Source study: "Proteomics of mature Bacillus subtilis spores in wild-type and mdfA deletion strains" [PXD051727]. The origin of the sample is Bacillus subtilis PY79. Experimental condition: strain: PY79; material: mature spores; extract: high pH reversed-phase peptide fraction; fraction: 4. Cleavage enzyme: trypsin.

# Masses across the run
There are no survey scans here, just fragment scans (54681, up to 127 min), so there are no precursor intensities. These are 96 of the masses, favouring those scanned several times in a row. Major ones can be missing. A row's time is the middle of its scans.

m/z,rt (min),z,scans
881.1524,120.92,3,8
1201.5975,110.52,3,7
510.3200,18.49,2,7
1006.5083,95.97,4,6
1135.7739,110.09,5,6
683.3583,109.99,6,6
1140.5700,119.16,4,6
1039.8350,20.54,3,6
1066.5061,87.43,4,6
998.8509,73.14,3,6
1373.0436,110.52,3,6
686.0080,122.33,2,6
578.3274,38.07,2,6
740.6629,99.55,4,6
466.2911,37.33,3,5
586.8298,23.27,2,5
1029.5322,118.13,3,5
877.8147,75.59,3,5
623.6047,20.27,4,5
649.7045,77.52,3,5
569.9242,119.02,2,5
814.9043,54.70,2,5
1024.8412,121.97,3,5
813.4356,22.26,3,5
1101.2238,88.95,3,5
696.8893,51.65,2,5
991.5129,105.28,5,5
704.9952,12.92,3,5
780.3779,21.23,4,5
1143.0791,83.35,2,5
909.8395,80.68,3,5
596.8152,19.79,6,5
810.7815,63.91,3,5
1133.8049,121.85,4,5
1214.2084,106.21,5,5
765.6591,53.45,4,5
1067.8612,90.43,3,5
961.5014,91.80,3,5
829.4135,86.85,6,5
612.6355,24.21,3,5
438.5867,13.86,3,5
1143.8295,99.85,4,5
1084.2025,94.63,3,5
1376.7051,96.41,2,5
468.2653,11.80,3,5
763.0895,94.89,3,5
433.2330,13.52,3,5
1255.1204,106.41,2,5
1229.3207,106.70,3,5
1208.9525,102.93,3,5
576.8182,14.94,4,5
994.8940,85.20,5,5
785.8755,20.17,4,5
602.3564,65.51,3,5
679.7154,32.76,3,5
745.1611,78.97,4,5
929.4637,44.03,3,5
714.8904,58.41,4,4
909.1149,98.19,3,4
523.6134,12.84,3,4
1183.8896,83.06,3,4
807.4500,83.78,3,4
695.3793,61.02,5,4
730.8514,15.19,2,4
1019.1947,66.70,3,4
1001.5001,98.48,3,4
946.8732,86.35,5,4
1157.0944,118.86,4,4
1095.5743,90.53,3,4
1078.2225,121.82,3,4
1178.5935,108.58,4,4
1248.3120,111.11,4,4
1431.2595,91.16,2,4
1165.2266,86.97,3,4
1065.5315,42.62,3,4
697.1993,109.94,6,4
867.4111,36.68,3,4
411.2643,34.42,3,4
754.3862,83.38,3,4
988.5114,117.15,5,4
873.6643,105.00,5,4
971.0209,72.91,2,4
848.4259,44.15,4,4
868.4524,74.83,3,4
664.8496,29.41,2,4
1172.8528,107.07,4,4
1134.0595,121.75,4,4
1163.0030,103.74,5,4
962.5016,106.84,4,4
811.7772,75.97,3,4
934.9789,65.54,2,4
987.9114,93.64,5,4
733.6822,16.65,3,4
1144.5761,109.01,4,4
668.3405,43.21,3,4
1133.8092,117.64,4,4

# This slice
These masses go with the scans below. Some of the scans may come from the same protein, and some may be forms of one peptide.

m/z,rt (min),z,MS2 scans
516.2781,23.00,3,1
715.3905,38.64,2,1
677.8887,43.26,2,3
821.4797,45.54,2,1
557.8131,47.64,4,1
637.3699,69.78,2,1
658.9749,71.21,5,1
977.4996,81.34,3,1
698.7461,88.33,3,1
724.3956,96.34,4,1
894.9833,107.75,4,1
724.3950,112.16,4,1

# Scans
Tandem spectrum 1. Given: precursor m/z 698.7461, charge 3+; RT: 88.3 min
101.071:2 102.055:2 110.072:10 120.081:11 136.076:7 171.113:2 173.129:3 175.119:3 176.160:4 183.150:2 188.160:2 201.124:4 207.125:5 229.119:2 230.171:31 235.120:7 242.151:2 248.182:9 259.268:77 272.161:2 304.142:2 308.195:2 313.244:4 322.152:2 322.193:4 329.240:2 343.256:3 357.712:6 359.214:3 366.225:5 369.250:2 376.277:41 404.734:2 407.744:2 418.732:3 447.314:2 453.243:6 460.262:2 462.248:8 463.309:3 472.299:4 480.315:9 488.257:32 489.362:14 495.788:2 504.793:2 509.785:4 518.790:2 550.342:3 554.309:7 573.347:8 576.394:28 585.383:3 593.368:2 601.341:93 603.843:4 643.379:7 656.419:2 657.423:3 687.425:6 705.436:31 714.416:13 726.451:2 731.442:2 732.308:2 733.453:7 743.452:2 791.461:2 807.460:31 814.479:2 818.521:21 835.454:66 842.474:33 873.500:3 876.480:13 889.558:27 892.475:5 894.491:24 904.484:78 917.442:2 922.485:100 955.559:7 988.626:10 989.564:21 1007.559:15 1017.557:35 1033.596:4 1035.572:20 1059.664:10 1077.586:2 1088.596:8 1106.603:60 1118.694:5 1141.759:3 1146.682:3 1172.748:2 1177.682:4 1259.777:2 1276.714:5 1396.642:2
Fragment assignments:
| m/z | ion |
|---|---|
| 376.277 | y1 |
| 489.362 | y2 |
| 576.394 | y3 |
| 705.436 | y4 |
| 818.521 | y5 |
| 889.558 | y6 |
| 988.626 | y7 |
| 1059.664 | y8 |
| 1172.748 | y9 |
| 1259.777 | y10 |
| 359.214 | b1 |
| 488.257 | b2 |
| 601.341 | b3 |
| 835.454 | b5 |
| 922.485 | b6 |
| 1035.572 | b7 |
| 1106.603 | b8 |
| 1276.714 | b10 |
| 687.425 | y4-H2O |
| 904.484 | b6-H2O |
| 1017.557 | b7-H2O |
| 1088.596 | b8-H2O |
| 460.262 | a2 |
| 573.347 | a3 |
| 807.460 | a5 |
| 894.491 | a6 |
| 171.113 | internal AV |
| 173.129 | internal SI-CO |
| 201.124 | internal SI |
| 207.125 | internal PH-CO |
| 235.120 | internal PH |
| 242.151 | internal AVA |
| 272.161 | internal SIA |
| 304.142 | internal PHS-H2O |
| 322.152 | internal PHS |
| 102.055 | immonium E |
| 110.072 | immonium H |
| 230.171 | intact tag |
Candidate: (+229.16)-EEIPHSIAVAIESIK(+229.16), probability 99%

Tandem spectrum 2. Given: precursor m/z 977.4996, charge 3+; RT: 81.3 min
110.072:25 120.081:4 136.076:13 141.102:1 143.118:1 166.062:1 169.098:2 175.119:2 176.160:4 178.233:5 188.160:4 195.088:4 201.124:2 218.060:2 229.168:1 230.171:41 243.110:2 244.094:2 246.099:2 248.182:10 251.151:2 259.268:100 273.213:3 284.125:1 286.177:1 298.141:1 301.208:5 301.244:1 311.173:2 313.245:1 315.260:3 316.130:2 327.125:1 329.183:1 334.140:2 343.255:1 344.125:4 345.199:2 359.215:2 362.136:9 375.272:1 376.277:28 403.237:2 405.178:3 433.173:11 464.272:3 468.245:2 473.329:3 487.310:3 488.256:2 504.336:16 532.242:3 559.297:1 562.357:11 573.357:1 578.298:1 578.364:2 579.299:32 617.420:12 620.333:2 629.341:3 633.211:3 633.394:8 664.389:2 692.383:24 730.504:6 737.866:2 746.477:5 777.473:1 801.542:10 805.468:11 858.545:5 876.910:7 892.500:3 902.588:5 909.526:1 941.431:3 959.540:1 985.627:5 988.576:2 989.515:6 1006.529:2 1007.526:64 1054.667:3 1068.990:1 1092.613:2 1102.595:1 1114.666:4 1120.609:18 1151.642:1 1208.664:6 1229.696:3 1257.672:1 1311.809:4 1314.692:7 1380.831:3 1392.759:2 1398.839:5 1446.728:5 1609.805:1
Fragment assignments:
| m/z | ion |
|---|---|
| 376.277 | y1 |
| 504.336 | y2 |
| 617.420 | y3 |
| 730.504 | y4 |
| 801.542 | y5 |
| 902.588 | y6 |
| 301.208 | b1 |
| 464.272 | b2 |
| 579.299 | b3 |
| 692.383 | b4 |
| 805.468 | b5 |
| 892.500 | b6 |
| 1007.526 | b7 |
| 1120.609 | b8 |
| 1257.672 | b9 |
| 629.341 | b9 2+ |
| 1314.692 | b10 |
| 737.866 | b11 2+ |
| 876.910 | b13 2+ |
| 941.431 | b14 2+ |
| 487.310 | y2-NH3 |
| 985.627 | y7-CH4SO |
| 1114.666 | y8-CH4SO |
| 1229.696 | y9-CH4SO |
| 1392.759 | y10-CH4SO |
| 1609.805 | y12-CH4SO |
| 989.515 | b7-H2O |
| 1102.595 | b8-H2O |
| 620.333 | b9-H2O 2+ |
| 273.213 | a1 |
| 664.389 | a4 |
| 777.473 | a5 |
| 1092.613 | a8 |
| 195.088 | internal HG |
| 201.124 | internal IS |
| 218.060 | internal GC(+57.02) |
| 251.151 | internal IH |
| 286.177 | internal TAL |
| 110.072 | immonium H |
| 136.076 | immonium Y |
| 230.171 | intact tag |
Candidate: (+229.16)-AYDIISDIHGC(+57.02)YDEM(+15.99)TALIQK(+229.16), probability 90%

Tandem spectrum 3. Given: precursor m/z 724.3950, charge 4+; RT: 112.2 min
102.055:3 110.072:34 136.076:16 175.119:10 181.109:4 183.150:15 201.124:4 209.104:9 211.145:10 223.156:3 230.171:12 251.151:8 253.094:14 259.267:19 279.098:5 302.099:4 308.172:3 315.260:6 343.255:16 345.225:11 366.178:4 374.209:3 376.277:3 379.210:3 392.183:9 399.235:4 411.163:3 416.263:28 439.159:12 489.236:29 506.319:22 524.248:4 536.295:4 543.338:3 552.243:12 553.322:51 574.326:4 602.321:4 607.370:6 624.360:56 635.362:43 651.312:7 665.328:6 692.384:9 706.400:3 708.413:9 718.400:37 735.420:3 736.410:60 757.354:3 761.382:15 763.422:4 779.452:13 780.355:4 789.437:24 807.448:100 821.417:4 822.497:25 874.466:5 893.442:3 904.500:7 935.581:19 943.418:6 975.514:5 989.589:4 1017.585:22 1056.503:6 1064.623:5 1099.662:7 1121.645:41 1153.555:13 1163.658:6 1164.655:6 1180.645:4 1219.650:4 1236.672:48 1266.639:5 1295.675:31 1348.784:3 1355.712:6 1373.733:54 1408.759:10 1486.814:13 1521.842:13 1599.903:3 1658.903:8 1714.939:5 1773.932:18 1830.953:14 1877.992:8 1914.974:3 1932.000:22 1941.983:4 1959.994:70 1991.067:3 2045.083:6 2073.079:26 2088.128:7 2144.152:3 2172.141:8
Fragment assignments:
| m/z | ion |
|---|---|
| 175.119 | y1 |
| 345.225 | y3 |
| 416.263 | y4 |
| 553.322 | y5 |
| 624.360 | y6 |
| 822.497 | y8 |
| 935.581 | y9 |
| 1064.623 | y10 |
| 1121.645 | y11 |
| 1236.672 | y12 |
| 1373.733 | y13 |
| 1486.814 | y14 |
| 1599.903 | y15 |
| 1714.939 | y16 |
| 1877.992 | y17 |
| 1991.067 | y18 |
| 2088.128 | y19 |
| 343.255 | b1 |
| 506.319 | b2 |
| 635.362 | b3 |
| 736.410 | b4 |
| 807.448 | b5 |
| 904.500 | b6 |
| 1017.585 | b7 |
| 1180.645 | b8 |
| 1295.675 | b9 |
| 1408.759 | b10 |
| 1521.842 | b11 |
| 1658.903 | b12 |
| 1773.932 | b13 |
| 1830.953 | b14 |
| 1959.994 | b15 |
| 2073.079 | b16 |
| 2172.141 | b17 |
| 399.235 | y4-NH3 |
| 536.295 | y5-NH3 |
| 706.400 | y7-NH3 |
| 1219.650 | y12-NH3 |
| 1355.712 | y13-H2O |
| 718.400 | b4-H2O |
| 789.437 | b5-H2O |
| 1941.983 | b15-H2O |
| 315.260 | a1 |
| 607.370 | a3 |
| 708.413 | a4 |
| 779.452 | a5 |
| 989.589 | a7 |
| 1932.000 | a15 |
| 2045.083 | a16 |
| 2144.152 | a17 |
| 181.109 | internal AH-CO |
| 183.150 | internal PL-CO |
| 209.104 | internal AH |
| 211.145 | internal PL |
| 223.156 | internal LH-CO |
| 251.151 | internal LH |
| 253.094 | internal HN(+0.98) |
| 279.098 | internal YD |
| 302.099 | internal N(+0.98)GE |
| 308.172 | internal VAH |
| 366.178 | internal LHN(+0.98) |
| 374.209 | internal PLY |
| 379.210 | internal VAHA |
| 392.183 | internal LYD |
| 439.159 | internal HN(+0.98)GE |
| 489.236 | internal PLYD |
| 602.321 | internal PLYDI |
| 102.055 | immonium E |
| 110.072 | immonium H |
| 136.076 | immonium Y |
| 230.171 | intact tag |
Candidate: (+229.16)-LYETAPLYDILHN(+0.98)GELVVAHAGIR, probability 99%

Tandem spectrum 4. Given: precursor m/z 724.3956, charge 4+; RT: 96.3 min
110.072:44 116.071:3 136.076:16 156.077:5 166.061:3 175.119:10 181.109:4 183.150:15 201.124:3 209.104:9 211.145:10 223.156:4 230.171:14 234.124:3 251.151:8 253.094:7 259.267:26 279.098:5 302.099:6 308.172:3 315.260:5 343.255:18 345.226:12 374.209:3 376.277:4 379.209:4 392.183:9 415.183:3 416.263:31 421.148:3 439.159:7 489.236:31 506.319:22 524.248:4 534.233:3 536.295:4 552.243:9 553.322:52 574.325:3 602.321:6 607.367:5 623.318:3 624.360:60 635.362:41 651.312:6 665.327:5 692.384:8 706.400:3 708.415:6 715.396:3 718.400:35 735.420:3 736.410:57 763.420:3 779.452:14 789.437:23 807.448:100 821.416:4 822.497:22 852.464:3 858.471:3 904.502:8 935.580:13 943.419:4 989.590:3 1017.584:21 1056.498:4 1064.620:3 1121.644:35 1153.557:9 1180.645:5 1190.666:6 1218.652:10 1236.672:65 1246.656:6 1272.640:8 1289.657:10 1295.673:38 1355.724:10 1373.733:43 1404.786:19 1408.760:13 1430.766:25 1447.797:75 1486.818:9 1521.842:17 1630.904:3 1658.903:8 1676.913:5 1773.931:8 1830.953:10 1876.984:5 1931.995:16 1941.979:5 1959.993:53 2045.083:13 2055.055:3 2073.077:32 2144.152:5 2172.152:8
The same precursor as scan 3, but 16 min earlier. The peaks in common include that scan's y6, y8, y9, y10, y11, y12, y13 and y14.
Fragment assignments:
| m/z | ion |
|---|---|
| 175.119 | y1 |
| 345.226 | y3 |
| 416.263 | y4 |
| 553.322 | y5 |
| 624.360 | y6 |
| 822.497 | y8 |
| 935.580 | y9 |
| 1064.620 | y10 |
| 1121.644 | y11 |
| 1236.672 | y12 |
| 1373.733 | y13 |
| 1486.818 | y14 |
| 343.255 | b1 |
| 506.319 | b2 |
| 635.362 | b3 |
| 736.410 | b4 |
| 807.448 | b5 |
| 904.502 | b6 |
| 1017.584 | b7 |
| 1180.645 | b8 |
| 1295.673 | b9 |
| 1408.760 | b10 |
| 1521.842 | b11 |
| 1658.903 | b12 |
| 1773.931 | b13 |
| 1830.953 | b14 |
| 1959.993 | b15 |
| 2073.077 | b16 |
| 2172.152 | b17 |
| 536.295 | y5-NH3 |
| 706.400 | y7-NH3 |
| 1218.652 | y12-H2O |
| 1355.724 | y13-H2O |
| 718.400 | b4-H2O |
| 789.437 | b5-H2O |
| 1941.979 | b15-H2O |
| 2055.055 | b16-H2O |
| 315.260 | a1 |
| 607.367 | a3 |
| 708.415 | a4 |
| 779.452 | a5 |
| 989.590 | a7 |
| 1630.904 | a12 |
| 1931.995 | a15 |
| 2045.083 | a16 |
| 2144.152 | a17 |
| 1447.797 | prec 2+ |
| 181.109 | internal AH-CO |
| 183.150 | internal PL-CO |
| 209.104 | internal AH |
| 211.145 | internal PL |
| 223.156 | internal LH-CO |
| 251.151 | internal LH |
| 253.094 | internal HN(+0.98) |
| 279.098 | internal YD |
| 302.099 | internal N(+0.98)GE |
| 308.172 | internal VAH |
| 374.209 | internal PLY |
| 379.209 | internal VAHA |
| 392.183 | internal LYD |
| 415.183 | internal N(+0.98)GEL |
| 439.159 | internal HN(+0.98)GE |
| 489.236 | internal PLYD |
| 602.321 | internal PLYDI |
| 110.072 | immonium H |
| 136.076 | immonium Y |
| 230.171 | intact tag |
Candidate: (+229.16)-LYETAPLYDILHN(+0.98)GELVVAHAGIR, probability 99%

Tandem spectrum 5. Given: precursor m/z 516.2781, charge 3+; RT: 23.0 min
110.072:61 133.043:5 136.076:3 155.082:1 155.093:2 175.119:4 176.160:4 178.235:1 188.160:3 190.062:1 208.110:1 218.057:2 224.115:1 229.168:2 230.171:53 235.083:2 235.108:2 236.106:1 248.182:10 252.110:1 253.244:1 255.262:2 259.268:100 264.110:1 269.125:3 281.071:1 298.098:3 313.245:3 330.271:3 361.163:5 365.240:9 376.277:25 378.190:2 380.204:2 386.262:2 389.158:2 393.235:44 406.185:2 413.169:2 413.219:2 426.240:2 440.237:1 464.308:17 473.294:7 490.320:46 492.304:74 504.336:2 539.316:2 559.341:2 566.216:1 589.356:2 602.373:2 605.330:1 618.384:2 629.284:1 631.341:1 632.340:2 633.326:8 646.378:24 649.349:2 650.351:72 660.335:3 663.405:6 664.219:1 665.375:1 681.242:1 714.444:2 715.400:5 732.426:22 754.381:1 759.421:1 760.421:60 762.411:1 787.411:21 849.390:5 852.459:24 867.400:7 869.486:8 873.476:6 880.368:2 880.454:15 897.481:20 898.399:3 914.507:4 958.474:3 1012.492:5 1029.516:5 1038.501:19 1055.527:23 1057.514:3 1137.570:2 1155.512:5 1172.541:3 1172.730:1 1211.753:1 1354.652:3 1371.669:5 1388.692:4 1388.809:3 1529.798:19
Fragment assignments:
| m/z | ion |
|---|---|
| 376.277 | y1 |
| 490.320 | y2 |
| 650.351 | y3 |
| 787.411 | y4 |
| 958.474 | y6 |
| 1055.527 | y7 |
| 393.235 | b1 |
| 492.304 | b2 |
| 589.356 | b3 |
| 646.378 | b4 |
| 760.421 | b5 |
| 897.481 | b6 |
| 1057.514 | b7 |
| 473.294 | y2-NH3 |
| 632.340 | y3-H2O |
| 633.326 | y3-NH3 |
| 1038.501 | y7-NH3 |
| 1137.570 | y8-NH3 |
| 880.454 | b6-NH3 |
| 440.237 | b6-H2O 2+ |
| 365.240 | a1 |
| 464.308 | a2 |
| 618.384 | a4 |
| 732.426 | a5 |
| 869.486 | a6 |
| 1029.516 | a7 |
| 155.082 | internal PG |
| 224.115 | internal NH-CO |
| 252.110 | internal NH |
| 269.125 | internal PGN |
| 298.098 | internal HC(+57.02) |
| 406.185 | internal PGNH |
| 566.216 | internal PGNHC(+57.02) |
| 110.072 | immonium H |
| 133.043 | immonium C(cam) |
| 136.076 | immonium Y |
| 230.171 | intact tag |
Candidate: (+229.16)-YVPGNHC(+57.02)NK(+229.16), probability 99%

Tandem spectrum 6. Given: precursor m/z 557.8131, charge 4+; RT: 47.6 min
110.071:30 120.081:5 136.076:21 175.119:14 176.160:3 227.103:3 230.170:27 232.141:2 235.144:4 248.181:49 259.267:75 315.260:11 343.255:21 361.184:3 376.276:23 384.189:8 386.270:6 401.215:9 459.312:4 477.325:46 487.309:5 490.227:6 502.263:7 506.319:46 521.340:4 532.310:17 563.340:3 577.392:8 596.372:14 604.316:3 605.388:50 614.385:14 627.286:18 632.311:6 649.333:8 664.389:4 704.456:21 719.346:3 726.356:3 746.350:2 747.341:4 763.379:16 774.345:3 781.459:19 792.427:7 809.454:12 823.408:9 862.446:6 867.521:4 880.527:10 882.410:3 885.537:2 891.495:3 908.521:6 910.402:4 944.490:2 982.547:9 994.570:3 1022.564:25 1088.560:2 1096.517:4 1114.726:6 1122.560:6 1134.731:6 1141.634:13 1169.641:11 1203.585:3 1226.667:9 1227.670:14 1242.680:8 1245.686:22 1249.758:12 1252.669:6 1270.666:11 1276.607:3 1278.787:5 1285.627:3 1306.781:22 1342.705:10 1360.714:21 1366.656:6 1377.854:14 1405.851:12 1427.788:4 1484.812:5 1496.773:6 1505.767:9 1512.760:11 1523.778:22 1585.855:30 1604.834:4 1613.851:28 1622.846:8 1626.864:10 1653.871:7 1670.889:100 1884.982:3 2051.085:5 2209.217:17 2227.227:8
Fragment assignments:
| m/z | ion |
|---|---|
| 175.119 | y1 |
| 232.141 | y2 |
| 361.184 | y3 |
| 490.227 | y4 |
| 627.286 | y5 |
| 726.356 | y6 |
| 823.408 | y7 |
| 343.255 | b1 |
| 563.340 | b3 |
| 664.389 | b4 |
| 1134.731 | b6 |
| 1249.758 | b7 |
| 1306.781 | b8 |
| 1405.851 | b9 |
| 315.260 | a1 |
| 1278.787 | a8 |
| 1377.854 | a9 |
| 110.071 | immonium H |
| 136.076 | immonium Y |
| 230.170 | intact tag |
Candidate: (+229.16)-LGYTIK(+229.16)N(+0.98)GVPVHEEGR, probability 95%

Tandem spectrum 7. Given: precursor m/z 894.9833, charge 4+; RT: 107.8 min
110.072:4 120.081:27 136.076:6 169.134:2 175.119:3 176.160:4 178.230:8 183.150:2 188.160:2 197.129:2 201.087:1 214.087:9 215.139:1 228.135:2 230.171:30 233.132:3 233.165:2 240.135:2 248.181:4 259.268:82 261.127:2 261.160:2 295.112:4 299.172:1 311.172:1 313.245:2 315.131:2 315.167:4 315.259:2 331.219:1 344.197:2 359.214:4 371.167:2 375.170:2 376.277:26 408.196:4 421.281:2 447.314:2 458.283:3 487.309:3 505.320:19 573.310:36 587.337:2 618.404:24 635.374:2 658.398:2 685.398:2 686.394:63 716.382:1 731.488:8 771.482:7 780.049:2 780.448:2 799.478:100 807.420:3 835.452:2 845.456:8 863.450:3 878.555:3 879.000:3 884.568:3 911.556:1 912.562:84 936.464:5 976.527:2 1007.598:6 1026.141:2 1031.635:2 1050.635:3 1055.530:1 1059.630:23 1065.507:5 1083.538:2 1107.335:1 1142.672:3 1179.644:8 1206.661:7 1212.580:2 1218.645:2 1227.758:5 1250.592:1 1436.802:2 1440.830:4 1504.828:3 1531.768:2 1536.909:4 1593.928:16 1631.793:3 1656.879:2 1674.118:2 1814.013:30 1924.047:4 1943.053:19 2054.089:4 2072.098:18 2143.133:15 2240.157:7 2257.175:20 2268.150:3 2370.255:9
Fragment assignments:
| m/z | ion |
|---|---|
| 376.277 | y1 |
| 505.320 | y2 |
| 618.404 | y3 |
| 731.488 | y4 |
| 878.555 | y5 |
| 1007.598 | y6 |
| 1179.644 | y8 |
| 1536.909 | y9 |
| 1593.928 | y10 |
| 879.000 | y11 2+ |
| 1814.013 | y12 |
| 1943.053 | y13 |
| 2072.098 | y14 |
| 2143.133 | y15 |
| 2257.175 | y16 |
| 2370.255 | y17 |
| 359.214 | b1 |
| 458.283 | b2 |
| 573.310 | b3 |
| 686.394 | b4 |
| 799.478 | b5 |
| 912.562 | b6 |
| 1059.630 | b7 |
| 1206.661 | b8 |
| 1504.828 | b11 |
| 487.309 | y2-H2O |
| 2054.089 | y14-H2O |
| 2240.157 | y16-NH3 |
| 1142.672 | b8-CH4SO |
| 1440.830 | b11-CH4SO |
| 1218.645 | b18-H2O 2+ |
| 331.219 | a1 |
| 658.398 | a4 |
| 771.482 | a5 |
| 884.568 | a6 |
| 1031.635 | a7 |
| 201.087 | internal AE |
| 228.135 | internal IN |
| 233.132 | internal M(+15.99)I-CO |
| 233.165 | internal LF-CO |
| 261.127 | internal M(+15.99)I |
| 261.160 | internal LF |
| 295.112 | internal FM(+15.99) |
| 299.172 | internal INA |
| 315.131 | internal NAE |
| 375.170 | internal M(+15.99)IN |
| 408.196 | internal LFM(+15.99) |
| 587.337 | internal GK(+229.16)GD |
| 635.374 | internal GYGK(+229.16) |
| 120.081 | immonium F |
| 136.076 | immonium Y |
| 230.171 | intact tag |
Candidate: (+229.16)-EVDLILFM(+15.99)INAEEGYGK(+229.16)GDEFIIEK(+229.16) with an M+1 precursor, probability 95%

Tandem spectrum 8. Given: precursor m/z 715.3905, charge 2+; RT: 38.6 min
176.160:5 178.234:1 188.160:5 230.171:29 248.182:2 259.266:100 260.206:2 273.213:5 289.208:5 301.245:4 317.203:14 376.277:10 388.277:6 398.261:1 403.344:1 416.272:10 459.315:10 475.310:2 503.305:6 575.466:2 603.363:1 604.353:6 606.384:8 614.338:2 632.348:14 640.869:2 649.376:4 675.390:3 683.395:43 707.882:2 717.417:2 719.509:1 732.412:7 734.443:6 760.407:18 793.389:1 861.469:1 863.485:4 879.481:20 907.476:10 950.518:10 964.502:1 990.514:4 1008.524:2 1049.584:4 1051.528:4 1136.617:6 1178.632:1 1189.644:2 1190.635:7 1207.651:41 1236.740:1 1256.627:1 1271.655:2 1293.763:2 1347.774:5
Fragment assignments:
| m/z | ion |
|---|---|
| 376.277 | y1 |
| 317.203 | b1 |
| 416.272 | b2 |
| 503.305 | b3 |
| 632.348 | b4 |
| 760.407 | b5 |
| 907.476 | b6 |
| 459.315 | y2-CH4SO |
| 606.384 | y3-CH4SO |
| 734.443 | y4-CH4SO |
| 863.485 | y5-CH4SO |
| 950.518 | y6-CH4SO |
| 1049.584 | y7-CH4SO |
| 398.261 | b2-H2O |
| 614.338 | b4-H2O |
| 990.514 | b7-CH4SO |
| 289.208 | a1 |
| 388.277 | a2 |
| 475.310 | a3 |
| 604.353 | a4 |
| 732.412 | a5 |
| 879.481 | a6 |
| 683.395 | prec-CH4SO 2+ |
| 230.171 | intact tag |
Candidate: (+229.16)-SVSEQFM(+15.99)K(+229.16), probability 99%

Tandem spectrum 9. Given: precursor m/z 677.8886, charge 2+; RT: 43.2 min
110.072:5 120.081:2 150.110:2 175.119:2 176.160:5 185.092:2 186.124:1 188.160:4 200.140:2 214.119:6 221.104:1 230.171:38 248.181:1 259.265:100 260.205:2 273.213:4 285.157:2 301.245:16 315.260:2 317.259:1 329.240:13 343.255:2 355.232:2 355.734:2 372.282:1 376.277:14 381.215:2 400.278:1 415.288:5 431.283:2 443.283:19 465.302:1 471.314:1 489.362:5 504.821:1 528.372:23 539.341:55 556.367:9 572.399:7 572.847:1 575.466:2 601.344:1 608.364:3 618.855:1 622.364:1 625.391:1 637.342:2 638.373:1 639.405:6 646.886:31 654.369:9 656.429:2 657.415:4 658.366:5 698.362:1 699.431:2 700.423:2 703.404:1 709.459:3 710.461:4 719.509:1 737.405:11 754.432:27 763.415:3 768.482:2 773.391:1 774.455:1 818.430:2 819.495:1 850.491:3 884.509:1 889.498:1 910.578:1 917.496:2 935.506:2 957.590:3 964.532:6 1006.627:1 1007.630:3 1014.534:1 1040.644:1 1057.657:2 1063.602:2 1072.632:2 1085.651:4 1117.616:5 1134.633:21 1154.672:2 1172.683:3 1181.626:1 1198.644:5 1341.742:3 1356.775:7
Fragment assignments: no ion series assigned
Candidate: no peptide assigned

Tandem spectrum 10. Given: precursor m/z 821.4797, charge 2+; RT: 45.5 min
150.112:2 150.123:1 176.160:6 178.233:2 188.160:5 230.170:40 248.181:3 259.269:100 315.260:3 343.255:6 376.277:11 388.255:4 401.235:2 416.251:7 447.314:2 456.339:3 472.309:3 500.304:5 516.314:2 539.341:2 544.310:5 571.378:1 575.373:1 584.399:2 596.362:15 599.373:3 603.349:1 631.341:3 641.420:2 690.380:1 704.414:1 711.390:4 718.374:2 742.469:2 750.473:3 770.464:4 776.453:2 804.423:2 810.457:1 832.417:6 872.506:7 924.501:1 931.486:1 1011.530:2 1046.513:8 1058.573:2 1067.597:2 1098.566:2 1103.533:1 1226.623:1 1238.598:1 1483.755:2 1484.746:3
Fragment assignments:
| m/z | ion |
|---|---|
| 376.277 | y1 |
| 447.314 | y2 |
| 575.373 | y3 |
| 704.414 | y4 |
| 872.506 | y6 |
| 1058.573 | y8 |
| 343.255 | b1 |
| 456.339 | b2 |
| 584.399 | b3 |
| 641.420 | b4 |
| 770.464 | b5 |
| 1067.597 | b8 |
| 315.260 | a1 |
| 742.469 | a5 |
| 230.170 | intact tag |
Candidate: (+229.16)-LLQGEPAEQAK(+229.16), probability 99%

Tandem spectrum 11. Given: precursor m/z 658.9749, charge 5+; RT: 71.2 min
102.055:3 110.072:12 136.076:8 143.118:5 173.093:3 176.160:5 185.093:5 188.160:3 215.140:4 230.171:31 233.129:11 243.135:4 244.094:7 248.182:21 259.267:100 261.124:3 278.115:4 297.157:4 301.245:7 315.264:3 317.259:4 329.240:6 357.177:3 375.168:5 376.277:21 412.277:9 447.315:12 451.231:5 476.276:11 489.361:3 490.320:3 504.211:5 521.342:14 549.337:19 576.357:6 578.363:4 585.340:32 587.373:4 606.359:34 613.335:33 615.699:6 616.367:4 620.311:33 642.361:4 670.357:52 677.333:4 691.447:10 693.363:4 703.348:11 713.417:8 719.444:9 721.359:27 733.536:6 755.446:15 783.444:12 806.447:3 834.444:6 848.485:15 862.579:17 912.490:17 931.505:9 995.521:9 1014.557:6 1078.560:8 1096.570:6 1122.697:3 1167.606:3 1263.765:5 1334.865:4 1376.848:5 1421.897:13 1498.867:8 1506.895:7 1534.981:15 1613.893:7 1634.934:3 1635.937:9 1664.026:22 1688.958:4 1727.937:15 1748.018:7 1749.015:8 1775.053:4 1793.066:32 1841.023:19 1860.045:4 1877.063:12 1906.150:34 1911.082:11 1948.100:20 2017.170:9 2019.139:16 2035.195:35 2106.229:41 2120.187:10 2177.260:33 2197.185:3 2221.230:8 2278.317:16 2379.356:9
Fragment assignments:
| m/z | ion |
|---|---|
| 376.277 | y1 |
| 733.536 | y2 |
| 862.579 | y3 |
| 1334.865 | y5 |
| 1421.897 | y6 |
| 1534.981 | y7 |
| 1664.026 | y8 |
| 1793.066 | y9 |
| 1906.150 | y10 |
| 2035.195 | y11 |
| 2106.229 | y12 |
| 2177.260 | y13 |
| 2278.317 | y14 |
| 2379.356 | y15 |
| 329.240 | b1 |
| 476.276 | b2 |
| 613.335 | b3 |
| 670.357 | b4 |
| 783.444 | b5 |
| 912.490 | b6 |
| 1775.053 | y9-H2O |
| 2017.170 | y11-H2O |
| 412.277 | b2-CH4SO |
| 549.337 | b3-CH4SO |
| 606.359 | b4-CH4SO |
| 719.444 | b5-CH4SO |
| 848.485 | b6-CH4SO |
| 995.521 | b7-H2O |
| 1096.570 | b8-H2O |
| 1167.606 | b9-H2O |
| 301.245 | a1 |
| 585.340 | a3 |
| 642.361 | a4 |
| 755.446 | a5 |
| 173.093 | internal TA |
| 215.140 | internal LE-CO |
| 243.135 | internal LE |
| 102.055 | immonium E |
| 110.072 | immonium H |
| 230.171 | intact tag |
Candidate: (+229.16)-VM(+15.99)HGLETTAAELEELSK(+229.16)DEK(+229.16)K(+229.16), probability 99%

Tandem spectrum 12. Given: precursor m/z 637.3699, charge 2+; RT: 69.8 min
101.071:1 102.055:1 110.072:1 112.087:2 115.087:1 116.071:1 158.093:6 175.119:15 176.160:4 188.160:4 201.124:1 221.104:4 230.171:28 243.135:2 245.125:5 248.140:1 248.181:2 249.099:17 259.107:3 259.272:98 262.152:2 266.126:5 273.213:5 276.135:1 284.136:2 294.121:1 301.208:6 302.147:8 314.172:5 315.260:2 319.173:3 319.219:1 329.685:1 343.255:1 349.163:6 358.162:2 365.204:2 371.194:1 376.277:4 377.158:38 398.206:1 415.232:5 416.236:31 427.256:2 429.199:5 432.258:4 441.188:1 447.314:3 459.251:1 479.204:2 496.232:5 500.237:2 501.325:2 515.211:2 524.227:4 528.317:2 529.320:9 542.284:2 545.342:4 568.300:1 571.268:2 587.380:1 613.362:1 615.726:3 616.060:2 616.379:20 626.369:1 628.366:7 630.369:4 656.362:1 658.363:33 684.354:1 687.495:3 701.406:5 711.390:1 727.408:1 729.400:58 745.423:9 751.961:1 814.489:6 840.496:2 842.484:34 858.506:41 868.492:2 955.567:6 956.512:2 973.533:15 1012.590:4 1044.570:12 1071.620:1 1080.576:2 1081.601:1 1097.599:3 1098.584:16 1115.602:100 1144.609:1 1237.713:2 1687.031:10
Fragment assignments:
| m/z | ion |
|---|---|
| 175.119 | y1 |
| 262.152 | y2 |
| 319.173 | y3 |
| 432.258 | y4 |
| 545.342 | y5 |
| 616.379 | y6 |
| 745.423 | y7 |
| 858.506 | y8 |
| 973.533 | y9 |
| 301.208 | b1 |
| 416.236 | b2 |
| 529.320 | b3 |
| 658.363 | b4 |
| 729.400 | b5 |
| 842.484 | b6 |
| 955.567 | b7 |
| 1012.590 | b8 |
| 158.093 | y1-NH3 |
| 245.125 | y2-NH3 |
| 302.147 | y3-NH3 |
| 415.232 | y4-NH3 |
| 528.317 | y5-NH3 |
| 727.408 | y7-H2O |
| 840.496 | y8-H2O |
| 956.512 | y9-NH3 |
| 711.390 | b5-H2O |
| 273.213 | a1 |
| 501.325 | a3 |
| 630.369 | a4 |
| 701.406 | a5 |
| 814.489 | a6 |
| 628.366 | prec-H2O 2+ |
| 243.135 | internal IE |
| 314.172 | internal IEA |
| 358.162 | internal DIE |
| 427.256 | internal IEAL |
| 429.199 | internal DIEA |
| 102.055 | immonium E |
| 112.087 | immonium R-NH3 |
| 230.171 | intact tag |
Candidate: (+229.16)-ADIEALLGSR, probability 99%

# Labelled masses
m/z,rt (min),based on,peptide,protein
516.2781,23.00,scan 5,(+229.16)-YVPGNHC(+57.02)NK(+229.16),prpE
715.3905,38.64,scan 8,(+229.16)-SVSEQFM(+15.99)K(+229.16),prpE
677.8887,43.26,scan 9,unlabelled,-
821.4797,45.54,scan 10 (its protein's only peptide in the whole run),(+229.16)-LLQGEPAEQAK(+229.16),etfB (rests on one peptide)
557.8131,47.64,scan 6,(+229.16)-LGYTIK(+229.16)N(+0.98)GVPVHEEGR,prpE
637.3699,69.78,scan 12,(+229.16)-ADIEALLGSR,era
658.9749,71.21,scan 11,(+229.16)-VM(+15.99)HGLETTAAELEELSK(+229.16)DEK(+229.16)K(+229.16),prpE
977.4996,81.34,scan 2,(+229.16)-AYDIISDIHGC(+57.02)YDEM(+15.99)TALIQK(+229.16),prpE
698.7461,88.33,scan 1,(+229.16)-EEIPHSIAVAIESIK(+229.16),era
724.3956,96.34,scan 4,(+229.16)-LYETAPLYDILHN(+0.98)GELVVAHAGIR,prpE
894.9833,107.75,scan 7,(+229.16)-EVDLILFM(+15.99)INAEEGYGK(+229.16)GDEFIIEK(+229.16) with an M+1 precursor,era
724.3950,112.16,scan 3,(+229.16)-LYETAPLYDILHN(+0.98)GELVVAHAGIR,prpE

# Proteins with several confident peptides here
- Scans 1, 7 and 12: 3 peptides of GTPase Era (era, P42182). These scans cover residues 87-111, 207-221 and 262-271 of its 301 residues.
- Scans 2, 3, 4, 5, 6, 8 and 11: 6 peptides of Bis(5'-nucleosyl)-tetraphosphatase PrpE [asymmetrical] (prpE, O31614). These scans cover residues 2-38, 71-79 and 91-143 of its 244 residues.